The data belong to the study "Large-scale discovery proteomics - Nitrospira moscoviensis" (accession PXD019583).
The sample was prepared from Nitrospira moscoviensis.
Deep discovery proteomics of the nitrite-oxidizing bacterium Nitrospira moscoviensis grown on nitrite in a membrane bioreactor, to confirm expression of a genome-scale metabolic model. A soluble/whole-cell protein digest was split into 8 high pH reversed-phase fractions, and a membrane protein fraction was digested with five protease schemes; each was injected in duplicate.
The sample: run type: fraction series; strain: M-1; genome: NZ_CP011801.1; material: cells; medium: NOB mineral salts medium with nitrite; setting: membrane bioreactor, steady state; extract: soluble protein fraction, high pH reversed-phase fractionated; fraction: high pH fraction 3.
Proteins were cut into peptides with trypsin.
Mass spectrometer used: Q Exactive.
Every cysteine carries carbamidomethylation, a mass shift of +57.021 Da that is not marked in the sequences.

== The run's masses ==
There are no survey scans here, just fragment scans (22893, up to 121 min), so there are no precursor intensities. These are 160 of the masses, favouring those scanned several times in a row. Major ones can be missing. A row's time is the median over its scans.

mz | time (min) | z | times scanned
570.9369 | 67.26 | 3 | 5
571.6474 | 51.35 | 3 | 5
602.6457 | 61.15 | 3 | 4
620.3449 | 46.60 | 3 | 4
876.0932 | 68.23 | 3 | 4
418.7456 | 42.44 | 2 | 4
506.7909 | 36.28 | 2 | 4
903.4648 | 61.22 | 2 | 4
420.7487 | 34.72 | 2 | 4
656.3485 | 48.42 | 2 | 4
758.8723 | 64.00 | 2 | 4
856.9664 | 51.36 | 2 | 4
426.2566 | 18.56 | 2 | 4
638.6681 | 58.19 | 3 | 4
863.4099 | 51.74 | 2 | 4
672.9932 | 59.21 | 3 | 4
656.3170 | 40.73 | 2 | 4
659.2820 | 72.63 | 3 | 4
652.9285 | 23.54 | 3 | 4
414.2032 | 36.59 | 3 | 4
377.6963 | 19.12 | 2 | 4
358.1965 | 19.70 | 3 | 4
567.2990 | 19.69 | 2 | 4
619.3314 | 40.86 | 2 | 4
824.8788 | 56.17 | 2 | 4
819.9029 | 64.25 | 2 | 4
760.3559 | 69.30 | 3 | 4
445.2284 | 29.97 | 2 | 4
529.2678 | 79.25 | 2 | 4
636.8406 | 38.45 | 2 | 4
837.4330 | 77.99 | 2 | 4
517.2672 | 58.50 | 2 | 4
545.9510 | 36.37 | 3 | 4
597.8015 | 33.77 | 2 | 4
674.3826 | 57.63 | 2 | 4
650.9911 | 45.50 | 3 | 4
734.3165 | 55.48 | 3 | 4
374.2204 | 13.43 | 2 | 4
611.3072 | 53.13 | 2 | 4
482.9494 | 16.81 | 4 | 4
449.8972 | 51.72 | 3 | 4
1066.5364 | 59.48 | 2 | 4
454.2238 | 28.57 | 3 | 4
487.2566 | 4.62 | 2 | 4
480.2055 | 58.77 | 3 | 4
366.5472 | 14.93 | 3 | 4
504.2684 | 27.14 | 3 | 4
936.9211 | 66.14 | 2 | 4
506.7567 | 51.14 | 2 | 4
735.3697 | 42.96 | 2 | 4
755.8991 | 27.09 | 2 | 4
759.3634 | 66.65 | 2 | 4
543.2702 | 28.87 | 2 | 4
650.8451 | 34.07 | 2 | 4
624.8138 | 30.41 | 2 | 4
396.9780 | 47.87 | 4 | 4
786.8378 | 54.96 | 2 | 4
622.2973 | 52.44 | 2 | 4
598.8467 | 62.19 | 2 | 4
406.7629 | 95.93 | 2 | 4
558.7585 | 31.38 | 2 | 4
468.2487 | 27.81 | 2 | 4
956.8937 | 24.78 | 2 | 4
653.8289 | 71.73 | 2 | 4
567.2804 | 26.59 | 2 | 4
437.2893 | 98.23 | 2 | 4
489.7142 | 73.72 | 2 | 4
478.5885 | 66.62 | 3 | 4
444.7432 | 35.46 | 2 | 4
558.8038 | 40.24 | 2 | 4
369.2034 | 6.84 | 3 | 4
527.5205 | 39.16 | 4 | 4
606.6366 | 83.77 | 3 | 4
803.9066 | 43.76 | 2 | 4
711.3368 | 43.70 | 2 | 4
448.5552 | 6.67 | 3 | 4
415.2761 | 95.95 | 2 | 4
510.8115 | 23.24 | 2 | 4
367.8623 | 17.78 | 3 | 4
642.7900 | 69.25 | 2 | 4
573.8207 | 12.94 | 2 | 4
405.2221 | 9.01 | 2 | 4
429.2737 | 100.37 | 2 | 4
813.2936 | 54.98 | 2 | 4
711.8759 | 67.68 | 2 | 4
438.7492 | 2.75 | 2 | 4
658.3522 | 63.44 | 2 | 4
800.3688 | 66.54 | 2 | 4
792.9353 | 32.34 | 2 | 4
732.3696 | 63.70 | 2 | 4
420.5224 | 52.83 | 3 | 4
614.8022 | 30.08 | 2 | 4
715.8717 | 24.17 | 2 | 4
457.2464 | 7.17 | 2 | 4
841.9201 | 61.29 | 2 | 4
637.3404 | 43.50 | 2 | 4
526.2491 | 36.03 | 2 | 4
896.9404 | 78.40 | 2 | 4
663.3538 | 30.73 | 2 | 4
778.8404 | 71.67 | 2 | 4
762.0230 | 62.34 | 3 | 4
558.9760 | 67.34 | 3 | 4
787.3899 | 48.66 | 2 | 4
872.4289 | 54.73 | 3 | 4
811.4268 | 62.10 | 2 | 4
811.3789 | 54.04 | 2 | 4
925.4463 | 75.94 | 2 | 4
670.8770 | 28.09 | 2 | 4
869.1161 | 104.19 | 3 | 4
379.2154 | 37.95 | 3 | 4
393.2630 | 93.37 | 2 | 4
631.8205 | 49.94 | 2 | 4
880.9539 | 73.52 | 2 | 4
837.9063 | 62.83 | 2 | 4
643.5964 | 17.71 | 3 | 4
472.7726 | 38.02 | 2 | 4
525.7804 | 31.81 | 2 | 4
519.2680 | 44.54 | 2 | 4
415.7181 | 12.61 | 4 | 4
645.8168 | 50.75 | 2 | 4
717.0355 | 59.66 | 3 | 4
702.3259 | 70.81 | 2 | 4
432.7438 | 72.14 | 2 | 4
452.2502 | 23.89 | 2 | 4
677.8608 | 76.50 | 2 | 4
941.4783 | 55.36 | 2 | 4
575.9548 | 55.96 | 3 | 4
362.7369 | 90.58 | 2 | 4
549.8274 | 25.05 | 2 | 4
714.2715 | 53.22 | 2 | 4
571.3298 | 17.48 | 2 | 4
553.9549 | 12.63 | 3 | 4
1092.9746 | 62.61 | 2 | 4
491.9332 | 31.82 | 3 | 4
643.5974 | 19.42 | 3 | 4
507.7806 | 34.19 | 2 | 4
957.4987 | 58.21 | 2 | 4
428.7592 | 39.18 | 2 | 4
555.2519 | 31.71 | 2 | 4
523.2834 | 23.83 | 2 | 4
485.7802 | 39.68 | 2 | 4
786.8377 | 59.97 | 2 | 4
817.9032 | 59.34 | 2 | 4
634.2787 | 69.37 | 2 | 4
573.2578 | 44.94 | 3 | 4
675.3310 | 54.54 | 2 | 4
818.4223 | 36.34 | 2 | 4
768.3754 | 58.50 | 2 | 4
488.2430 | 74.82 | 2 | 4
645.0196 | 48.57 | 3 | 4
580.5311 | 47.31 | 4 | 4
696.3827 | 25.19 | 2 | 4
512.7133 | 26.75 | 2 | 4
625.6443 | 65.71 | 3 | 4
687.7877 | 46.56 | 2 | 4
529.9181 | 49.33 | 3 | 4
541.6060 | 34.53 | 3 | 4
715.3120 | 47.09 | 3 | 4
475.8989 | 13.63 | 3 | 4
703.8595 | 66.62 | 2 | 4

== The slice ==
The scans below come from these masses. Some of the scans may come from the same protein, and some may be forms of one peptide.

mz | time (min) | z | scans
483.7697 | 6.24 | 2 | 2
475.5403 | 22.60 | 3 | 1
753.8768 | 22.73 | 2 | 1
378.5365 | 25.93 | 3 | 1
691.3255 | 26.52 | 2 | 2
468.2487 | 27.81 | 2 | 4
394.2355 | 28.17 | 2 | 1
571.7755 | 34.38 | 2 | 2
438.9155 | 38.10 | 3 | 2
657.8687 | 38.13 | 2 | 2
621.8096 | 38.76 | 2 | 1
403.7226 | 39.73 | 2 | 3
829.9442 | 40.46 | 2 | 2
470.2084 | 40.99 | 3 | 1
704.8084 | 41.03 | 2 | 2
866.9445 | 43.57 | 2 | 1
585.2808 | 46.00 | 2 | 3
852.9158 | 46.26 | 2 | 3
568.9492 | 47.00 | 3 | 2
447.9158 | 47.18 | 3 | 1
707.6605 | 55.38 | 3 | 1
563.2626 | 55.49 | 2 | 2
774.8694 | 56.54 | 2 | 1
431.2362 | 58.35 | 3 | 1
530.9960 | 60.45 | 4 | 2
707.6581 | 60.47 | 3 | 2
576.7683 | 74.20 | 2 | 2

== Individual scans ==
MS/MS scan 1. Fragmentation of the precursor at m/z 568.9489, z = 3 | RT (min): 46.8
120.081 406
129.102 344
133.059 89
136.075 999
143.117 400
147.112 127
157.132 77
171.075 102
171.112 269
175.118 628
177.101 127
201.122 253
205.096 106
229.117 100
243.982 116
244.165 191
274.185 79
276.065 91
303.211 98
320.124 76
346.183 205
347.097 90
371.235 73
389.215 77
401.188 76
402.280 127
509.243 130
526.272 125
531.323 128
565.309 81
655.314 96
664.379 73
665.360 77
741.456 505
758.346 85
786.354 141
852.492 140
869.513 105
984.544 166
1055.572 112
Matched peaks: y1 at 175.118 | y6 at 741.456 | imm(F) at 120.081 | a2 at 143.117 | b2 at 171.112 | int EV-CO at 201.122 | y8 at 984.544 | y7-NH3 at 852.492 | y4 at 531.323 | y3 at 402.280 | int GF-CO at 177.101 | y9 at 1055.572 | int GF at 205.096 | y7 at 869.513 | int EV at 229.117 | y2 at 303.211 | int DC at 276.065 | int GFD at 320.124 | y6++ at 371.235
Top candidate: VAGFDCADQPLEVKR (0.99)
From: ABC-type transport system, ATPase component (NITMOv2_1175, A0A0K2G9F7)
Likely co-fragmented peptide: HTYDGLAYMEHVDR (3+, m/z 569.59): y3 at 389.215 | y4 at 526.272 | y5 at 655.314 | b7 at 758.346 | y6 at 786.354

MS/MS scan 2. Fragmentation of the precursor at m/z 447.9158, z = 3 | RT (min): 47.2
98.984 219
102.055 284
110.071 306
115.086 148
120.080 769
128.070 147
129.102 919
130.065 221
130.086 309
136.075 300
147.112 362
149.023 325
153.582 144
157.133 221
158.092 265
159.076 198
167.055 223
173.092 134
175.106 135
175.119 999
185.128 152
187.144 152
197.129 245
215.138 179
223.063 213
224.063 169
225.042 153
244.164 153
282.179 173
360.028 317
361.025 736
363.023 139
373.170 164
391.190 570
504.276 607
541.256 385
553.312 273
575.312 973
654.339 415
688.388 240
Matched peaks: y1 at 175.119 | y5 at 575.312 | y4 at 504.276 | y3 at 391.190 | b6 at 654.339 | b5 at 541.256 | imm(E) at 102.055 | y1-NH3 at 158.092 | y6 at 688.388 | int PAL at 282.179 | b3 at 373.170
Top candidate: KDEPALLALSER (0.99)
From: Uroporphyrin-III C-methyltransferase (cbiG, A0A0K2GBQ5)

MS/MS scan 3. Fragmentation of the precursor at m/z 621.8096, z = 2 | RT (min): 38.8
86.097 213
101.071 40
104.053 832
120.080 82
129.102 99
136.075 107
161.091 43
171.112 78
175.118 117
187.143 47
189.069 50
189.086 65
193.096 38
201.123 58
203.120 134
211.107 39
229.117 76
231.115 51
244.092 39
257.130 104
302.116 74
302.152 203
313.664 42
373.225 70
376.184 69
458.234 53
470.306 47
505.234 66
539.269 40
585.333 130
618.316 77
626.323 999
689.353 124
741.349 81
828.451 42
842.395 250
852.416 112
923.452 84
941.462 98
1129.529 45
Matched peaks: y6 at 626.323 | imm(M) at 104.053 | imm(L/I) at 86.097 | b3 at 302.152 | int MV-CO at 203.120 | y1 at 175.118 | y9 at 941.462 | y9-H2O at 923.452 | y7 at 741.349 | b2 at 171.112 | int VT at 201.123 | y4 at 458.234 | int MV at 231.115 | int GM at 189.069 | y11 at 1129.529 | y6++ at 313.664
Top candidate: LGMVTDPAGPER (0.99)
From: Biopolymer transport protein ExbD (exbD, A0A0K2GGM3)

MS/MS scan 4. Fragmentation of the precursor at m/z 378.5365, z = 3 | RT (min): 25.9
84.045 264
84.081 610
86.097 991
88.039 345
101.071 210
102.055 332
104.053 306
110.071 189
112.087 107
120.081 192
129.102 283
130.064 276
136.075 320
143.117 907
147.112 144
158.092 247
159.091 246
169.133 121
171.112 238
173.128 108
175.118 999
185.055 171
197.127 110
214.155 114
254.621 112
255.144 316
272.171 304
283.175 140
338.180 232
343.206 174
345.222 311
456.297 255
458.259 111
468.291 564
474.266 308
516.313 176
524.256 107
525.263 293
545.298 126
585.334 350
Matched peaks: y1 at 175.118 | imm(L/I) at 86.097 | imm(K-NH3) at 84.081 | imm(E) at 102.055 | y3 at 345.222 | y4 at 474.266 | imm(M) at 104.053 | imm(E-H2O) at 84.045 | y1-NH3 at 158.092 | y5 at 545.298 | b4 at 458.259 | imm(R-NH3) at 112.087
Top candidate: KSIEMAEGLR (0.99)
From: Uncharacterized protein (NITMOv2_3620, A0A0K2GHC3)

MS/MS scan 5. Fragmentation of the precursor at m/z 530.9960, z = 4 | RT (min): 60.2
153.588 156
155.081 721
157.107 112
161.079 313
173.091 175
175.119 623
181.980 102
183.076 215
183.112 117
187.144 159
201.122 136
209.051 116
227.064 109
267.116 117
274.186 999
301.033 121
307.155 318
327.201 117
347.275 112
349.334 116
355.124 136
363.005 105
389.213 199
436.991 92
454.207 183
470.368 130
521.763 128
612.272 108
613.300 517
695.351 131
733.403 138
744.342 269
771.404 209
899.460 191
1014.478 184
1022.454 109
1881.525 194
Matched peaks: y2 at 274.186 | y1 at 175.119 | y5 at 613.300 | y5++ at 307.155 | y6 at 744.342 | b2-H2O at 183.076 | y3 at 389.213 | y7++ at 454.207 | a2 at 173.091 | int TV at 201.122 | b4-H2O at 355.124 | b7-H2O at 695.351 | int TV-H2O at 183.112 | y1-H2O at 157.107
Top candidate: EAN[+0.9840]GALRGTVEDYMSHDVR (0.90)
From: CBS domain-containing protein (NITMOv2_1283, A0A0K2G9R5)

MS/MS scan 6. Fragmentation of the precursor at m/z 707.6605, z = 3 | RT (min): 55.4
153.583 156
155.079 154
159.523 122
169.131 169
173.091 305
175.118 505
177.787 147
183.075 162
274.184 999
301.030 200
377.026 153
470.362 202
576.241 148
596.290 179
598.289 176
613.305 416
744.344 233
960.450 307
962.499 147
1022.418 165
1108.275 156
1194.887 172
Matched peaks: y2 at 274.184 | y1 at 175.118 | y5 at 613.305 | y17++ at 960.450 | a2 at 173.091 | y6 at 744.344 | b12-H2O++ at 598.289 | y8 at 1022.418 | b2-H2O at 183.075 | y9++ at 576.241
Top candidate: EANGALRGTVEDYMSHDVR selected as M+1 (0.75); alternatively EAN[+0.9840]GALRGTVEDYMSHDVR (0.10)
From: CBS domain-containing protein (NITMOv2_1283, A0A0K2G9R5)

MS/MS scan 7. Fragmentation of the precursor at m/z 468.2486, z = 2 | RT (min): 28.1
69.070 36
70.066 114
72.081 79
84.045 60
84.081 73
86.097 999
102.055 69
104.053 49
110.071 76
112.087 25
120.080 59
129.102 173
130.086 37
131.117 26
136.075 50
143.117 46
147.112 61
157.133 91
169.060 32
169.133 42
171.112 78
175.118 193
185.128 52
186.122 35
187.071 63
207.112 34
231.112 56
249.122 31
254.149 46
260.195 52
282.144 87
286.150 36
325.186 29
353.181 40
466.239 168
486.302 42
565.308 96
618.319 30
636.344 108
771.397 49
Matched peaks: imm(L/I) at 86.097 | y1 at 175.118 | y3 at 466.239 | y5 at 636.344 | y4 at 565.308 | int LA-CO at 157.133 | b3-H2O at 282.144 | imm(V) at 72.081 | int GL at 171.112 | a1 at 102.055 | b2 at 187.071 | imm(E-H2O) at 84.045 | int LA at 185.128 | imm(Y) at 136.075 | int GL-CO at 143.117 | b4-H2O at 353.181 | y2-NH3 at 286.150 | b2-H2O at 169.060 | imm(R-NH3) at 112.087
Top candidate: EGLAVYQR (0.99)
From: Response regulator, CheY like (NITMOv2_2436, A0A0K2GDA1)

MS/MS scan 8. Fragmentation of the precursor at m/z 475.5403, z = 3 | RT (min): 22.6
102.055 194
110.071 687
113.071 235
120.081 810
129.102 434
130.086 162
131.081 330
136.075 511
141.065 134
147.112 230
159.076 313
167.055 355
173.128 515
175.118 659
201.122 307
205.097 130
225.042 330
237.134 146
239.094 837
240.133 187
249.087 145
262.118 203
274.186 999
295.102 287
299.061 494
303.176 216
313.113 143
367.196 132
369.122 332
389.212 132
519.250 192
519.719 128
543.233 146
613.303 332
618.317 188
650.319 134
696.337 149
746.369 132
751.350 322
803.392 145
Relative to scan 5, this peptide measures about 696.36 Da lighter. Recurring here: that scan's y1, y2, y3 and y5.
Matched peaks: y2 at 274.186 | imm(H) at 110.071 | y1 at 175.118 | imm(Y) at 136.075 | y5 at 613.303 | a2 at 131.081 | b2 at 159.076 | imm(E) at 102.055 | b3-H2O at 240.133 | y6-CH4SO at 696.337 | b2-H2O at 141.065 | y3 at 389.212 | y8++ at 519.719
Top candidate: GTVEDYM[+15.9949]SHDVR (0.99)
From: CBS domain-containing protein (NITMOv2_1283, A0A0K2G9R5)
Likely co-fragmented peptide: FGGAVTDAGR (2+, m/z 475.74): b2 at 205.097 | b3 at 262.118 | y3 at 303.176 | y5 at 519.250 | y6 at 618.317 | y9 at 803.392

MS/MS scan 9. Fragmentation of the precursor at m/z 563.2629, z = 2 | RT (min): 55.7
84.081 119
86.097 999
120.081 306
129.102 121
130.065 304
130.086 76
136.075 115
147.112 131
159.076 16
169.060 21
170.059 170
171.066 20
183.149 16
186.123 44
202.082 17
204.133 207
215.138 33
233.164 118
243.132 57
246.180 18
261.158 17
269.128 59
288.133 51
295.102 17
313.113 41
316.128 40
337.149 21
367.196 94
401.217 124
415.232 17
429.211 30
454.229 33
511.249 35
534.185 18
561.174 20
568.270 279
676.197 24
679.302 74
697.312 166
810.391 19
Matched peaks: imm(L/I) at 86.097 | imm(F) at 120.081 | y6 at 568.270 | y2 at 204.133 | y7 at 697.312 | y1 at 147.112 | a4 at 401.217 | y1-H2O at 129.102 | imm(K-NH3) at 84.081 | int FI-CO at 233.164 | imm(Y) at 136.075 | y3 at 367.196 | y1-NH3 at 130.086 | y7-H2O at 679.302 | int IE at 243.132 | a3 at 288.133 | y2-H2O at 186.123 | b3 at 316.128 | y5 at 511.249 | y4 at 454.229 | int IE-CO at 215.138 | b4 at 429.211 | b2 at 169.060 | y8 at 810.391 | int FI at 261.158 | int GGS at 202.082
Top candidate: [-17.0265]-QGFIEGGSYGK (0.99)
From: Putative dCTP deaminase (NITMOv2_3786, A0A0K2GHR9)

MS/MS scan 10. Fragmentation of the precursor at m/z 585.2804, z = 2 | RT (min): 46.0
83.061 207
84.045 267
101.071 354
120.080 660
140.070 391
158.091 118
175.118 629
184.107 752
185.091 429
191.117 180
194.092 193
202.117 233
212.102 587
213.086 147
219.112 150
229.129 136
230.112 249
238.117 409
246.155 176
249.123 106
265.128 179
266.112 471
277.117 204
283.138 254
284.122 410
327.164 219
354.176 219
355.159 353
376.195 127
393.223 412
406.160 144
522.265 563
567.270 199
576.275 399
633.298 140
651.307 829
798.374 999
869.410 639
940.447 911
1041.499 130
Matched peaks: y6 at 798.374 | y8 at 940.447 | y5 at 651.307 | imm(F) at 120.080 | y7 at 869.410 | y1 at 175.118 | b2-H2O at 212.102 | y4 at 522.265 | y3 at 393.223 | b3-NH3 at 284.122 | p-H2O++ at 576.275 | a1 at 101.071 | b4-NH3 at 355.159 | imm(E-H2O) at 84.045 | b3-H2O at 283.138 | b2 at 230.112 | a2 at 202.117 | b4-H2O at 354.176 | int FE at 277.117 | int AF-CO at 191.117 | y2 at 246.155 | int AF at 219.112 | b2-NH3 at 213.086 | int FEE at 406.160 | y5-H2O at 633.298 | y2-NH3 at 229.129 | y9 at 1041.499 | y3-NH3 at 376.195 | y1-NH3 at 158.091 | int FE-CO at 249.123
Top candidate: QTAAFEEFAR (0.99)
From: Putative dCTP deaminase (NITMOv2_3786, A0A0K2GHR9)

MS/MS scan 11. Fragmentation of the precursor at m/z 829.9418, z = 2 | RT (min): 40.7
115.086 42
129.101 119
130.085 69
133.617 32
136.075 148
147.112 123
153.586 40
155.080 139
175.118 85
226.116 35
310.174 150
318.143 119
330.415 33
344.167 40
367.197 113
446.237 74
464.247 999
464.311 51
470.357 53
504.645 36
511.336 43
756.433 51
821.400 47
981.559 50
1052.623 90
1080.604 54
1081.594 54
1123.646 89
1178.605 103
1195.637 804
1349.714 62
Matched peaks: y4 at 464.247 | b12 at 1195.637 | y2 at 310.174 | imm(Y) at 136.075 | int GP at 155.080 | y1 at 147.112 | int PGY at 318.143 | y1-H2O at 129.101 | y3 at 367.197 | b12-NH3 at 1178.605 | a11 at 1052.623 | y4-H2O at 446.237 | y1-NH3 at 130.085 | b14 at 1349.714 | b11 at 1080.604 | b8 at 756.433 | b5 at 511.336 | int PQ at 226.116
Top candidate: RGLIASTGPQVDPGYK (0.99)
From: Putative dCTP deaminase (NITMOv2_3786, A0A0K2GHR9)

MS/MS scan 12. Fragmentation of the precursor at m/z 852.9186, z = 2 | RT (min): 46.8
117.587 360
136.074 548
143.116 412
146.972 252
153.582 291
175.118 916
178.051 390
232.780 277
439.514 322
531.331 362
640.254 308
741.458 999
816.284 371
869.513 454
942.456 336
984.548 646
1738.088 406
Same neutral mass as scan 1, in a different charge state and at about the same time. Recurring here: scan 1's y1, y4, y6, y7 and y8.
Matched peaks: y6 at 741.458 | y1 at 175.118 | y8 at 984.548 | y7 at 869.513 | a2 at 143.116 | y4 at 531.331
Top candidate: VAGFDCADQPLEVKR (0.90)
From: ABC-type transport system, ATPase component (NITMOv2_1175, A0A0K2G9F7)

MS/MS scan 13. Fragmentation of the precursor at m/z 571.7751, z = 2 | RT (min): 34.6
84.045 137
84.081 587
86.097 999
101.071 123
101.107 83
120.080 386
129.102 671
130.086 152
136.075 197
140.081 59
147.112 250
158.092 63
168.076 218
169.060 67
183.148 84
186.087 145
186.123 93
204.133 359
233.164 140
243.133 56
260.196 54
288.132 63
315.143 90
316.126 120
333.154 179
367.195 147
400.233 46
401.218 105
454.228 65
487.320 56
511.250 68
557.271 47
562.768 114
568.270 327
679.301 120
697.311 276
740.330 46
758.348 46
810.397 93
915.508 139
Relative to scan 9, the neutral mass is about 17.02 Da heavier. Recurring here: scan 9's y1, y2, y3, y4, y5, y6, y7 and y8. Shifted by that mass: that scan's b2 to 186.087, b3 to 333.154.
Matched peaks: imm(L/I) at 86.097 | y1-H2O at 129.102 | imm(K-NH3) at 84.081 | imm(F) at 120.080 | y2 at 204.133 | y6 at 568.270 | y7 at 697.311 | y1 at 147.112 | b2-H2O at 168.076 | imm(Y) at 136.075 | b3 at 333.154 | y1-NH3 at 130.086 | y3 at 367.195 | b2 at 186.087 | imm(E-H2O) at 84.045 | a1 at 101.071 | y7-H2O at 679.301 | b3-NH3 at 316.126 | p-H2O++ at 562.768 | y2-H2O at 186.123 | y8 at 810.397 | b3-H2O at 315.143 | imm(K) at 101.107 | y5 at 511.250 | b2-NH3 at 169.060 | y4 at 454.228 | a2 at 158.092 | int IE at 243.133 | b5-H2O at 557.271 | b8-H2O at 758.348
Top candidate: QGFIEGGSYGK (0.99)
From: Putative dCTP deaminase (NITMOv2_3786, A0A0K2GHR9)

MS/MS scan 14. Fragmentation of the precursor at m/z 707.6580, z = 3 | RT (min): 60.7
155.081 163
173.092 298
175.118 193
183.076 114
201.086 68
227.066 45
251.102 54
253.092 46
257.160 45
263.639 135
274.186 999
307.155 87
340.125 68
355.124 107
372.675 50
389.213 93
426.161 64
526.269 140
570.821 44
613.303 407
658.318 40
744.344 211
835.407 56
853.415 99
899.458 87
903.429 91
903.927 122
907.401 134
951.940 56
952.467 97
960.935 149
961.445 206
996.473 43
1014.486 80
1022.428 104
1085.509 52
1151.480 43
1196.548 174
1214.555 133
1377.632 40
Same neutral mass as scan 5, in a different charge state and at about the same time. Shared peaks include that scan's y1, y2, y3, y5, y5++ and y6.
Matched peaks: y2 at 274.186 | y5 at 613.303 | a2 at 173.092 | y6 at 744.344 | y17++ isotope at 961.445 | y1 at 175.118 | b12-H2O at 1196.548 | y17++ at 960.935 | y4 at 526.269 | y4++ at 263.639 | y7 at 907.401 | b12 at 1214.555 | y16++ isotope at 903.927 | b2-H2O at 183.076 | b4-H2O at 355.124 | y8 at 1022.428 | b9-H2O at 853.415 | y3 at 389.213 | y16++ at 903.429 | y5++ at 307.155 | int SHD at 340.125 | b2 at 201.086 | b5-H2O at 426.161 | y17-H2O++ at 951.940 | y6++ at 372.675 | int HD at 253.092 | y2-NH3 at 257.160 | y18++ at 996.473 | y9 at 1151.480 | b13 at 1377.632
Top candidate: EAN[+0.9840]GALRGTVEDYMSHDVR (0.90)
From: CBS domain-containing protein (NITMOv2_1283, A0A0K2G9R5)

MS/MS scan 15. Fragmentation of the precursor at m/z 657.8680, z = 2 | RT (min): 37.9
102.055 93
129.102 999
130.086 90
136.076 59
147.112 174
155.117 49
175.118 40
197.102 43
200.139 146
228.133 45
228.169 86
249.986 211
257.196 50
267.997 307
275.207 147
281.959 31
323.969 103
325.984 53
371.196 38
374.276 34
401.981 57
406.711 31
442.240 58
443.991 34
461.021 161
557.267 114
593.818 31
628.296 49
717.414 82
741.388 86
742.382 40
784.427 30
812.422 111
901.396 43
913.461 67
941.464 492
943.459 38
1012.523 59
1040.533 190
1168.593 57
Matched peaks: y1-H2O at 129.102 | b9 at 941.464 | b10 at 1040.533 | y1 at 147.112 | y2 at 275.207 | b5 at 557.267 | b8 at 812.422 | imm(E) at 102.055 | y1-NH3 at 130.086 | b7 at 741.388 | b4 at 442.240 | y2-H2O at 257.196 | b6 at 628.296 | b2-NH3 at 197.102 | b7++ at 371.196 | y3 at 374.276 | b8++ at 406.711 | a8 at 784.427
Top candidate: GRLDDALAEVKK (0.99)
From: Uncharacterized protein (NITMOv2_3620, A0A0K2GHC3)

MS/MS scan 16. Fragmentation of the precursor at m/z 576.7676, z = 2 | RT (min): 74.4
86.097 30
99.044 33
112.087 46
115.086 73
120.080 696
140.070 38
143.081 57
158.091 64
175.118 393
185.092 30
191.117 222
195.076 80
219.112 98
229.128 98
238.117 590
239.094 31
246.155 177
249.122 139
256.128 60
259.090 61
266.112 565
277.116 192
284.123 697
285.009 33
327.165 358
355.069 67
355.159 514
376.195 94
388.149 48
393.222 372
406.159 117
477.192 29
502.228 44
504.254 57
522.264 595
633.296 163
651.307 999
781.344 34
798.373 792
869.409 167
Against scan 10, this peptide measures about 17.03 Da lighter. The peaks in common include scan 10's y1, y2, y3, y4, y5, y6 and y7.
Matched peaks: y5 at 651.307 | y6 at 798.373 | b3 at 284.123 | imm(F) at 120.080 | y4 at 522.264 | b3-H2O at 266.112 | b4 at 355.159 | y1 at 175.118 | y3 at 393.222 | a4 at 327.165 | int AF-CO at 191.117 | int FE at 277.116 | y2 at 246.155 | y7 at 869.409 | y5-H2O at 633.296 | int FE-CO at 249.122 | int FEE at 406.159 | int AF at 219.112 | y2-NH3 at 229.128 | y3-NH3 at 376.195 | b2-H2O at 195.076 | int AA-CO at 115.086 | y1-NH3 at 158.091 | int EE at 259.090 | a3 at 256.128 | y4-H2O at 504.254 | int AA at 143.081 | int FEE-H2O at 388.149 | imm(R-NH3) at 112.087 | b5 at 502.228 | y6-NH3 at 781.344 | a2 at 185.092 | int AFEE at 477.192
Top candidate: [-17.0265]-QTAAFEEFAR (0.99)
From: Putative dCTP deaminase (NITMOv2_3786, A0A0K2GHR9)

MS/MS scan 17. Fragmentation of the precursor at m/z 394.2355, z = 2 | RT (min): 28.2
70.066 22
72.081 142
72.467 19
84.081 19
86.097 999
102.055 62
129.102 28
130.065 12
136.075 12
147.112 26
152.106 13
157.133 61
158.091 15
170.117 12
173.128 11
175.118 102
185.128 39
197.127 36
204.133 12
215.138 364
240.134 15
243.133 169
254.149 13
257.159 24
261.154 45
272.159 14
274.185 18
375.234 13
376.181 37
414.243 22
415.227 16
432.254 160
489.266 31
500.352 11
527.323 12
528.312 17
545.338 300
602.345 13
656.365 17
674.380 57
Matched peaks: imm(L/I) at 86.097 | a2 at 215.138 | y5 at 545.338 | b2 at 243.133 | y4 at 432.254 | imm(V) at 72.081 | y1 at 175.118 | imm(E) at 102.055 | y6 at 674.380 | y2-NH3 at 257.159 | y4-H2O at 414.243 | y2 at 274.185 | y6-H2O at 656.365 | y5-NH3 at 528.312 | y4-NH3 at 415.227 | y1-NH3 at 158.091 | int LGT at 272.159 | y3 at 375.234 | int LGT-H2O at 254.149 | y5-H2O at 527.323
Top candidate: LELGTVR (0.99)
From: ABC-type transport system, ATPase component (NITMOv2_1175, A0A0K2G9F7)

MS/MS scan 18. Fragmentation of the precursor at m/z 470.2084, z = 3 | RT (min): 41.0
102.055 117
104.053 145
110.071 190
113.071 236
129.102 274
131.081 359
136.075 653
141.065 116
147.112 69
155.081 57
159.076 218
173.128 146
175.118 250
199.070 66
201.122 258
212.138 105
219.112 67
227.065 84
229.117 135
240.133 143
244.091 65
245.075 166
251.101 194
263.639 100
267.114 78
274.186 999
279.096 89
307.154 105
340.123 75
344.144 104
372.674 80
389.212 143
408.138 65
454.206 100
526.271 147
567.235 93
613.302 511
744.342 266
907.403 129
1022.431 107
Against scan 8, the neutral mass is about 16.00 Da lighter. Recurring here: scan 8's b2, y1, y2, y3 and y5.
Matched peaks: y2 at 274.186 | imm(Y) at 136.075 | y5 at 613.302 | a2 at 131.081 | y6 at 744.342 | int TV at 201.122 | y1 at 175.118 | b2 at 159.076 | int DY-CO at 251.101 | imm(H) at 110.071 | int ED at 245.075 | y4 at 526.271 | int TV-CO at 173.128 | imm(M) at 104.053 | y3 at 389.212 | b3-H2O at 240.133 | int VE at 229.117 | y7 at 907.403 | imm(E) at 102.055 | b2-H2O at 141.065 | y8 at 1022.431 | y5++ at 307.154 | int VED at 344.144 | y7++ at 454.206 | y4++ at 263.639 | y9-H2O++ at 567.235 | int DY at 279.096 | int ED-H2O at 227.065 | y6++ at 372.674 | int SHD at 340.123 | int EDY at 408.138
Top candidate: GTVEDYMSHDVR (0.99)
From: CBS domain-containing protein (NITMOv2_1283, A0A0K2G9R5)

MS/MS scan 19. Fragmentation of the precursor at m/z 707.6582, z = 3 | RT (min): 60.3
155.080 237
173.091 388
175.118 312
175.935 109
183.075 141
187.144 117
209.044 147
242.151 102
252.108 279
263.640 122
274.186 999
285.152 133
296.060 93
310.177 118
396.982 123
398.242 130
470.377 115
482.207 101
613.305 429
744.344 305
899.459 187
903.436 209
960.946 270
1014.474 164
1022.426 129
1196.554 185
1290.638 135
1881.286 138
The same precursor as scan 14 and at about the same time. The peaks in common include that scan's y1, y2, y4++, y5, y6, y8, y16++ and y17++.
Matched peaks: y2 at 274.186 | y5 at 613.305 | a2 at 173.091 | y1 at 175.118 | y6 at 744.344 | y17++ at 960.946 | y16++ at 903.436 | b12-H2O at 1196.554 | b2-H2O at 183.075 | y8 at 1022.426 | y4++ at 263.640 | int GAL at 242.151
Top candidate: EAN[+0.9840]GALRGTVEDYMSHDVR (0.90)
From: CBS domain-containing protein (NITMOv2_1283, A0A0K2G9R5)

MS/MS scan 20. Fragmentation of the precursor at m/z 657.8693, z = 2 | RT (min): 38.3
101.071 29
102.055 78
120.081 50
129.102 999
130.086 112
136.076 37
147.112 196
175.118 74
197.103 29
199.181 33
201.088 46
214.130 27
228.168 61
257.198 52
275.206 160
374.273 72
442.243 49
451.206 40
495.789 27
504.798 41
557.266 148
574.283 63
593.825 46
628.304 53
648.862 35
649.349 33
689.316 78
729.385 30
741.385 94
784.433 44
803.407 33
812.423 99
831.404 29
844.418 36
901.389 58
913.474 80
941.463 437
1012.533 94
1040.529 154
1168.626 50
The same precursor as scan 15 and at about the same time. Recurring here: that scan's b6, b7, b8, b9, b10, y1, y2 and y3.
Matched peaks: y1-H2O at 129.102 | b9 at 941.463 | y1 at 147.112 | y2 at 275.206 | b10 at 1040.529 | b5 at 557.266 | y1-NH3 at 130.086 | b8 at 812.423 | a10 at 1012.533 | b7 at 741.385 | a9 at 913.474 | imm(E) at 102.055 | y3 at 374.273 | int VK at 228.168 | b6 at 628.304 | y2-H2O at 257.198 | b11 at 1168.626 | b4 at 442.243 | int AE at 201.088 | a8 at 784.433 | p-H2O++ at 648.862 | b2-NH3 at 197.103 | b2 at 214.130
Top candidate: GRLDDALAEVKK (0.99)
From: Uncharacterized protein (NITMOv2_3620, A0A0K2GHC3)

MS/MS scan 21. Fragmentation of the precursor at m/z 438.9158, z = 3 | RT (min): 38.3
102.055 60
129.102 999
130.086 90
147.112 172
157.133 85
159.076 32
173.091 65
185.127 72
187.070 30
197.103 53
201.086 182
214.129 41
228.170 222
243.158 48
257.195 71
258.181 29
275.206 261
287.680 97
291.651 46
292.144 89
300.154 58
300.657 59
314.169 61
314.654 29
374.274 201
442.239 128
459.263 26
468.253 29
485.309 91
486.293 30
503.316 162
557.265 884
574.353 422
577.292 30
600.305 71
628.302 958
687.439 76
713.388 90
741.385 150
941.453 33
Same neutral mass as scan 20, in a different charge state and at about the same time. Shared peaks include scan 20's b2, b4, b5, b6, b7, y1, y2 and y3.
Matched peaks: y1-H2O at 129.102 | b6 at 628.302 | b5 at 557.265 | y5 at 574.353 | y2 at 275.206 | int VK at 228.170 | y3 at 374.274 | int AE at 201.086 | y1 at 147.112 | y4 at 503.316 | b7 at 741.385 | b4 at 442.239 | y5++ at 287.680 | y4-H2O at 485.309 | y1-NH3 at 130.086 | a7 at 713.388 | int AL-CO at 157.133 | y6 at 687.439 | int AL at 185.127 | y2-H2O at 257.195 | a6 at 600.305 | int AE-CO at 173.091 | int LAE at 314.169 | imm(E) at 102.055 | int DAL at 300.154 | b2-NH3 at 197.103 | y4-H2O++ at 243.158 | b2 at 214.129 | int DA-CO at 159.076 | int DA at 187.070 | y4-NH3 at 486.293 | b6++ at 314.654 | y2-NH3 at 258.181
Top candidate: GRLDDALAEVKK (0.99)
From: Uncharacterized protein (NITMOv2_3620, A0A0K2GHC3)

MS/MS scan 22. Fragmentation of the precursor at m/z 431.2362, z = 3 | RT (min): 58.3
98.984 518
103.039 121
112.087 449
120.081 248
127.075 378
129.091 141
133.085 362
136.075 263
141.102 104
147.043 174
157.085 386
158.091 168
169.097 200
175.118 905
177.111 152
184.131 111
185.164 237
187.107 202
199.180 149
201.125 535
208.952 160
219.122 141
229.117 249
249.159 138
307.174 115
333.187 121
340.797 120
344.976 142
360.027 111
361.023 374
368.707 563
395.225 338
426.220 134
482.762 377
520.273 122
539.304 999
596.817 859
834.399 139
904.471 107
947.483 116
Matched peaks: y8++ at 539.304 | y1 at 175.118 | y9++ at 596.817 | y5++ at 368.707 | imm(R-NH3) at 112.087 | y7++ at 482.762 | imm(Y) at 136.075 | int DI at 229.117 | a2 at 187.107 | y1-NH3 at 158.091 | y6-NH3 at 834.399 | y6++ at 426.220 | y7-NH3 at 947.483
Top candidate: VDILDRYIER (0.99)
From: CBS domain-containing protein (NITMOv2_1283, A0A0K2G9R5)

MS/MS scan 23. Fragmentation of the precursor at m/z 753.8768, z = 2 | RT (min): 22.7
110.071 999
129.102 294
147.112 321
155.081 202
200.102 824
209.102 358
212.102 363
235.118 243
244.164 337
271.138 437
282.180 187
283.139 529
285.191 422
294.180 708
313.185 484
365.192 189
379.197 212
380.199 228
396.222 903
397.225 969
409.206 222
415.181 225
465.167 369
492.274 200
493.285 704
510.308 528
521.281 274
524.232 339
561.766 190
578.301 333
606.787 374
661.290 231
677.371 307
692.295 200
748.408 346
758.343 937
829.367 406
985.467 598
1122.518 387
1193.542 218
Matched peaks: y7 at 748.408 | y5 at 578.301 | y1 at 147.112 | y6 at 677.371 | y1-H2O at 129.102 | y3 at 365.192
Top candidate: NVTRGCAAVVNAM[+15.9949]K (0.90); alternatively AGAIAHGVAPHDDFK selected as M+1 (0.05)
From: Uroporphyrin-III C-methyltransferase (cbiG, A0A0K2GBQ5)

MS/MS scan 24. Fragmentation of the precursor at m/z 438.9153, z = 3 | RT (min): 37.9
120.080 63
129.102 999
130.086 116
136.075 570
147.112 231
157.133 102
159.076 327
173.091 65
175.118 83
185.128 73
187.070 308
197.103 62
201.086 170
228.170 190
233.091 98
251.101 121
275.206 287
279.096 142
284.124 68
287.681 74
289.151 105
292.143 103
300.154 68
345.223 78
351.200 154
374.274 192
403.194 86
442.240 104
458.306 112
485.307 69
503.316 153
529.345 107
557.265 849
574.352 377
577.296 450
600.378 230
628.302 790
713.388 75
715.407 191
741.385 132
Same neutral mass as scan 20, in a different charge state and at about the same time. Shared peaks include that scan's b4, b5, b6, b7, y1, y2 and y3.
Matched peaks: y1-H2O at 129.102 | b5 at 557.265 | b6 at 628.302 | y5 at 574.352 | int DA-CO at 159.076 | int DA at 187.070 | y2 at 275.206 | y1 at 147.112 | y3 at 374.274 | int VK at 228.170 | int AE at 201.086 | y4 at 503.316 | b7 at 741.385 | y1-NH3 at 130.086 | b4 at 442.240 | int AL-CO at 157.133 | a7 at 713.388 | y5++ at 287.681 | int AL at 185.128 | y4-H2O at 485.307 | int DAL at 300.154 | int AE-CO at 173.091 | b2-NH3 at 197.103
Top candidate: GRLDDALAEVKK (0.99)
From: Uncharacterized protein (NITMOv2_3620, A0A0K2GHC3)
Likely co-fragmented peptide: YDAALLGR (2+, m/z 439.74): y1 at 175.118 | b2 at 279.096 | y3 at 345.223 | y4 at 458.306 | y5 at 529.345 | y6 at 600.378 | y7 at 715.407

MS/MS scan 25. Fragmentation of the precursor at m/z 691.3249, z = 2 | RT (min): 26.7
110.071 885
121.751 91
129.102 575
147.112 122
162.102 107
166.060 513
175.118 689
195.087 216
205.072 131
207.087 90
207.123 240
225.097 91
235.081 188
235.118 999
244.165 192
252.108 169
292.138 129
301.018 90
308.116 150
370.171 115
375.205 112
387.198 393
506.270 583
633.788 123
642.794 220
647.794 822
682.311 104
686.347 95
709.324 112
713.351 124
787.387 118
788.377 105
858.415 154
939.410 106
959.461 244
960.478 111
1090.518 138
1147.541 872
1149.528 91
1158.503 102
Matched peaks: b2 at 235.118 | imm(H) at 110.071 | y11 at 1147.541 | y1 at 175.118 | y3 at 387.198 | y9 at 959.461 | a2 at 207.123 | y12++ at 642.794 | int HG at 195.087 | y8 at 858.415 | y10 at 1090.518 | b3 at 292.138 | y12-H2O++ at 633.788 | y7 at 787.387 | y3-NH3 at 370.171 | p-H2O++ at 682.311 | y6 at 686.347
Top candidate: PHGMTATGLEPDR (0.99)
From: CBS domain-containing protein (NITMOv2_1283, A0A0K2G9R5)

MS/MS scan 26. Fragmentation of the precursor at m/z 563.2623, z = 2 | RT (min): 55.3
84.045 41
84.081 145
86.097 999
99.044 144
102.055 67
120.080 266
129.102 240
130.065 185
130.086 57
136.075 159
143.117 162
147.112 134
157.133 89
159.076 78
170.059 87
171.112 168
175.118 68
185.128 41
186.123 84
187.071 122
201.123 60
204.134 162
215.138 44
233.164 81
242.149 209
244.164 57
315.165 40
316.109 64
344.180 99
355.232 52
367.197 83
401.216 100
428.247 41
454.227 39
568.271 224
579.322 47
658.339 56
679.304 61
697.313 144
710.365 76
The same precursor as scan 9 and at about the same time. The peaks in common include that scan's y1, y2, y3, y4, y6 and y7.
Matched peaks: imm(L/I) at 86.097 | imm(F) at 120.080 | y1-H2O at 129.102 | y6 at 568.271 | y2 at 204.134 | imm(Y) at 136.075 | imm(K-NH3) at 84.081 | y7 at 697.313 | y1 at 147.112 | int EG at 187.071 | y2-H2O at 186.123 | y3 at 367.197 | int EG-CO at 159.076 | imm(E) at 102.055 | y7-H2O at 679.304 | y1-NH3 at 130.086 | a1 at 84.045 | y4 at 454.227
Top candidate: [-17.0265]-QGFIEGGSYGK (0.99)
From: Putative dCTP deaminase (NITMOv2_3786, A0A0K2GHR9)
Likely co-fragmented peptide: AVALIGKEPDL (2+, m/z 563.33): b2 at 171.112 | b3 at 242.149 | y3 at 344.180 | b4 at 355.232 | y6 at 658.339

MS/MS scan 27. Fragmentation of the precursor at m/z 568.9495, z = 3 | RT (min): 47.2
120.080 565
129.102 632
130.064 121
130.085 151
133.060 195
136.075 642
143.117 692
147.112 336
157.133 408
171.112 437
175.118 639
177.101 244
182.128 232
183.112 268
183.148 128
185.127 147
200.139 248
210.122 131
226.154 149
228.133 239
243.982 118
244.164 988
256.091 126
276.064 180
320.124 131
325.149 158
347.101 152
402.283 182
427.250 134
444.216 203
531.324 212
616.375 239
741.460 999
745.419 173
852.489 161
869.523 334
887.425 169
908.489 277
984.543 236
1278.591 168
Same precursor as scan 1 and at about the same time. Recurring here: scan 1's b2, y1, y3, y4, y6, y7 and y8.
Matched peaks: y6 at 741.460 | a2 at 143.117 | y1 at 175.118 | imm(F) at 120.080 | b2 at 171.112 | y7 at 869.523 | a3 at 200.139 | b3 at 228.133 | y8 at 984.543 | y4 at 531.324 | y3 at 402.283 | int DC at 276.064 | y7-NH3 at 852.489 | int DCA at 347.101 | b3-H2O at 210.122 | int GFD at 320.124
Top candidate: VAGFDCADQPLEVKR (0.99)
From: ABC-type transport system, ATPase component (NITMOv2_1175, A0A0K2G9F7)

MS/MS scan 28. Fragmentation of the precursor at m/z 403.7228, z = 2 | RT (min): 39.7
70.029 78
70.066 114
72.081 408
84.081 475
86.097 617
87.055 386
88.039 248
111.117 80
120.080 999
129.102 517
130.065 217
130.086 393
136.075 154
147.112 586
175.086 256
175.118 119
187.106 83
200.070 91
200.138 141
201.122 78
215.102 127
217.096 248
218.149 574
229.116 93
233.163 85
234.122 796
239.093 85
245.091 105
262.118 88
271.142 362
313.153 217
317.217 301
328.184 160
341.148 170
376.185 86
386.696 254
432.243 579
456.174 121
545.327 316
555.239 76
Matched peaks: imm(F) at 120.080 | a2 at 234.122 | imm(L/I) at 86.097 | y1 at 147.112 | y4 at 432.243 | y2 at 218.149 | y1-H2O at 129.102 | imm(K-NH3) at 84.081 | imm(V) at 72.081 | y1-NH3 at 130.086 | a1 at 87.055 | y5 at 545.327 | y3 at 317.217 | imm(D) at 88.039 | int LDV at 328.184 | y2-H2O at 200.138 | int DV at 215.102 | b2-NH3 at 245.091 | int LD at 229.116 | b2 at 262.118 | int FLD at 376.185 | int DV-CO at 187.106 | y2-NH3 at 201.122
Top candidate: NFLDVAK (0.99)
From: Response regulator, CheY like (NITMOv2_2436, A0A0K2GDA1)

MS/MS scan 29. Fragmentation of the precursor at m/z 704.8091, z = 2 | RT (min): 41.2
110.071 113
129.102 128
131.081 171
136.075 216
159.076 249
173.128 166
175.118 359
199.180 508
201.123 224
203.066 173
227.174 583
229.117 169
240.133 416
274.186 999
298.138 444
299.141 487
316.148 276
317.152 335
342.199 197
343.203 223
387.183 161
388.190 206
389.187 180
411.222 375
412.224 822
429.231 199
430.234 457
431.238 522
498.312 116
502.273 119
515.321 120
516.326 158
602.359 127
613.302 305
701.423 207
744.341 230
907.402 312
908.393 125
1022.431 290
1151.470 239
The same neutral mass as scan 18, in a different charge state and at about the same time. Shared peaks include scan 18's b2, y1, y2, y5, y6, y7 and y8.
Matched peaks: y2 at 274.186 | b3-H2O at 240.133 | y1 at 175.118 | y7 at 907.402 | y5 at 613.302 | y8 at 1022.431 | b2 at 159.076 | y9 at 1151.470 | y6 at 744.341 | imm(Y) at 136.075 | a2 at 131.081 | b4 at 387.183 | imm(H) at 110.071
Top candidate: GTVEDYMSHDVR (0.99)
From: CBS domain-containing protein (NITMOv2_1283, A0A0K2G9R5)

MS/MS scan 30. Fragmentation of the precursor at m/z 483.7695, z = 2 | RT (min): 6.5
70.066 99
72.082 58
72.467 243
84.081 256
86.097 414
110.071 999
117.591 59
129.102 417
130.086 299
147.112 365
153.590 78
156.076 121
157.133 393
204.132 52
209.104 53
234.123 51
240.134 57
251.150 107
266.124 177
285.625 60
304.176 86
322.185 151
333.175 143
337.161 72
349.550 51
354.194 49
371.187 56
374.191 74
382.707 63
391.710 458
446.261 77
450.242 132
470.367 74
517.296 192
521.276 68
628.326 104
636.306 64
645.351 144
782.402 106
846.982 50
Matched peaks: imm(H) at 110.071 | y7++ at 391.710 | y1-H2O at 129.102 | imm(L/I) at 86.097 | a2 at 157.133 | y1 at 147.112 | y1-NH3 at 130.086 | imm(K-NH3) at 84.081 | y5 at 517.296 | int HQ at 266.124 | b3 at 322.185 | y6 at 645.351 | y3 at 333.175 | b4 at 450.242 | int LH at 251.150 | y7 at 782.402 | y6-NH3 at 628.326 | b3-H2O at 304.176 | y4 at 446.261 | int HQA at 337.161 | b5 at 521.276 | y7-H2O++ at 382.707 | int ALGE at 371.187
Top candidate: ALHQALGEK (0.99)
From: Imidazoleglycerol-phosphate dehydratase (hisB, A0A0K2G8G2)

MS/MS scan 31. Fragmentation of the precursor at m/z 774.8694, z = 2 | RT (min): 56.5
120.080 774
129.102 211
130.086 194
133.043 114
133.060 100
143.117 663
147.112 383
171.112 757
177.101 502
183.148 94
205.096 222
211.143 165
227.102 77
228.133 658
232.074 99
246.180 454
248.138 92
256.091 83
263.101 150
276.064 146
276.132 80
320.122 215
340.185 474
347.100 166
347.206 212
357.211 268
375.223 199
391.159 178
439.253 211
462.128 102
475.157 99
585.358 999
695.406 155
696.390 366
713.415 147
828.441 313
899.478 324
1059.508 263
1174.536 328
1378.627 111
Compared with scan 12, this peptide measures about 156.10 Da lighter. Moved by the same mass: that scan's y4 to 375.223 (y3 here), y6 to 585.358 (y5 here), y7 to 713.415 (y6 here), y8 to 828.441 (y7 here).
Matched peaks: y5 at 585.358 | imm(F) at 120.080 | b2 at 171.112 | a2 at 143.117 | b3 at 228.133 | int GF-CO at 177.101 | int PLE at 340.185 | y2 at 246.180 | y1 at 147.112 | y6-NH3 at 696.390 | y8 at 899.478 | y7 at 828.441 | y3-H2O at 357.211 | y9 at 1059.508 | int GF at 205.096 | int GFD at 320.122 | y1-H2O at 129.102 | int PLEV at 439.253 | y3 at 375.223 | y1-NH3 at 130.086 | int AGFD at 391.159 | int DCA at 347.100 | int PL at 211.143 | y6-H2O at 695.406 | int FD at 263.101 | y6 at 713.415 | int DC at 276.064 | imm(C(cam)) at 133.043 | y12 at 1378.627 | int DCAD at 462.128 | int CA at 232.074 | int CADQ at 475.157 | int PL-CO at 183.148 | int AGF at 276.132
Top candidate: VAGFDCADQPLEVK (0.99)
From: ABC-type transport system, ATPase component (NITMOv2_1175, A0A0K2G9F7)

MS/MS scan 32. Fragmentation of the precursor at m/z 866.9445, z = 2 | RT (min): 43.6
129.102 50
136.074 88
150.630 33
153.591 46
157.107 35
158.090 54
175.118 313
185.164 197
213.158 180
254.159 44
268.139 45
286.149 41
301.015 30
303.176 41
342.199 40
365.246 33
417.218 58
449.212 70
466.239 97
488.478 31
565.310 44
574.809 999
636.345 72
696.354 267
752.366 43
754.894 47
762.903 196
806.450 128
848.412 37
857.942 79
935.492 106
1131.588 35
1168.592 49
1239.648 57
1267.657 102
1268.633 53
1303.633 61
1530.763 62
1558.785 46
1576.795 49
Relative to scan 7, this peptide measures about 797.39 Da heavier. Recurring here: scan 7's y1, y3, y4 and y5.
Matched peaks: y10++ at 574.809 | y1 at 175.118 | y13++ at 696.354 | a2 at 185.164 | b2 at 213.158 | y7 at 806.450 | y8 at 935.492 | b13 at 1267.657 | y3 at 466.239 | imm(Y) at 136.074 | p-H2O++ at 857.942 | y5 at 636.345 | y3-NH3 at 449.212 | y12-NH3 at 1303.633 | y1-NH3 at 158.090 | b12 at 1168.592 | b15 at 1558.785 | y4 at 565.310 | y14-NH3++ at 752.366 | y2-NH3 at 286.149 | y2 at 303.176 | b3 at 342.199 | y1-H2O at 157.107 | y10-NH3 at 1131.588
Top candidate: VLEAGDGREGLAVYQR (0.90)
From: Response regulator, CheY like (NITMOv2_2436, A0A0K2GDA1)

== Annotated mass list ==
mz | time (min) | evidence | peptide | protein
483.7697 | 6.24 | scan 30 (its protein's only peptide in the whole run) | ALHQALGEK | hisB (rests on one peptide)
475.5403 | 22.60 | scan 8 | GTVEDYM[+15.9949]SHDVR | CBS domain-containing protein (A0A0K2G9R5)
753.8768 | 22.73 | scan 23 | NVTRGCAAVVNAM[+15.9949]K | cbiG
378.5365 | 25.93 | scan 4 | KSIEMAEGLR | Uncharacterized protein (A0A0K2GHC3)
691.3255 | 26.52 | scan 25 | PHGMTATGLEPDR | CBS domain-containing protein (A0A0K2G9R5)
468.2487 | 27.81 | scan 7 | EGLAVYQR | Response regulator, CheY like (A0A0K2GDA1)
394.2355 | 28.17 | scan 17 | LELGTVR | ABC-type transport system, ATPase component (A0A0K2G9F7)
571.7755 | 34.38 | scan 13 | QGFIEGGSYGK | Putative dCTP deaminase (A0A0K2GHR9)
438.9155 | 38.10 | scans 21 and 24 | GRLDDALAEVKK | Uncharacterized protein (A0A0K2GHC3)
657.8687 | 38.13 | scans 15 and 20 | GRLDDALAEVKK | Uncharacterized protein (A0A0K2GHC3)
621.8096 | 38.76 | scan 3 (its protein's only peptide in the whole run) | LGMVTDPAGPER | exbD (rests on one peptide)
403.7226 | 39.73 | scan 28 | NFLDVAK | Response regulator, CheY like (A0A0K2GDA1)
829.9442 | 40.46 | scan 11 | RGLIASTGPQVDPGYK | Putative dCTP deaminase (A0A0K2GHR9)
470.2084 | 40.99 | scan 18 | GTVEDYMSHDVR | CBS domain-containing protein (A0A0K2G9R5)
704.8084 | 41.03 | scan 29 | GTVEDYMSHDVR | CBS domain-containing protein (A0A0K2G9R5)
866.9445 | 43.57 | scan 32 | VLEAGDGREGLAVYQR | Response regulator, CheY like (A0A0K2GDA1)
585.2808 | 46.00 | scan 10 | QTAAFEEFAR | Putative dCTP deaminase (A0A0K2GHR9)
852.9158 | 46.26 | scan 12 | VAGFDCADQPLEVKR | ABC-type transport system, ATPase component (A0A0K2G9F7)
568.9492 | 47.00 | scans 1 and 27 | VAGFDCADQPLEVKR | ABC-type transport system, ATPase component (A0A0K2G9F7)
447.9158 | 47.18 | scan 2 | KDEPALLALSER | cbiG
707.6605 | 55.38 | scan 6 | EANGALRGTVEDYMSHDVR selected as M+1 (uncertain) | CBS domain-containing protein (A0A0K2G9R5)
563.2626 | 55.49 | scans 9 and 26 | [-17.0265]-QGFIEGGSYGK | Putative dCTP deaminase (A0A0K2GHR9)
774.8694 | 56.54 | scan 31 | VAGFDCADQPLEVK | ABC-type transport system, ATPase component (A0A0K2G9F7)
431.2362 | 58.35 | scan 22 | VDILDRYIER | CBS domain-containing protein (A0A0K2G9R5)
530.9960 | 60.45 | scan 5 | EAN[+0.9840]GALRGTVEDYMSHDVR | CBS domain-containing protein (A0A0K2G9R5)
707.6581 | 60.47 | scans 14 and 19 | EAN[+0.9840]GALRGTVEDYMSHDVR | CBS domain-containing protein (A0A0K2G9R5)
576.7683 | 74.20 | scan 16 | [-17.0265]-QTAAFEEFAR | Putative dCTP deaminase (A0A0K2GHR9)

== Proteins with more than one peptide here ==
- Scans 1, 12, 17, 27 and 31: 3 peptides of ABC-type transport system, ATPase component (NITMOv2_1175, A0A0K2G9F7). These scans cover residues 60-74 and 120-126 of its 331 residues.
- Scans 2 and 23: 2 peptides of Uroporphyrin-III C-methyltransferase (cbiG, A0A0K2GBQ5). These scans cover residues 161-174 and 284-295 of its 379 residues.
- Scans 4, 15, 20, 21 and 24: 2 peptides of Uncharacterized protein (NITMOv2_3620, A0A0K2GHC3). These scans cover residues 58-78 of its 270 residues.
- Scans 5, 6, 8, 14, 18, 19, 22, 25 and 29: 4 peptides of CBS domain-containing protein (NITMOv2_1283, A0A0K2G9R5). These scans cover residues 2-14, 40-49 and 152-170 of its 283 residues.
- Scans 7, 28 and 32: 3 peptides of Response regulator, CheY like (NITMOv2_2436, A0A0K2GDA1). These scans cover residues 28-43 and 87-93 of its 120 residues.
- Scans 9, 10, 11, 13, 16 and 26: 3 peptides of Putative dCTP deaminase (NITMOv2_3786, A0A0K2GHR9). These scans cover residues 96-111, 210-219 and 280-290 of its 304 residues.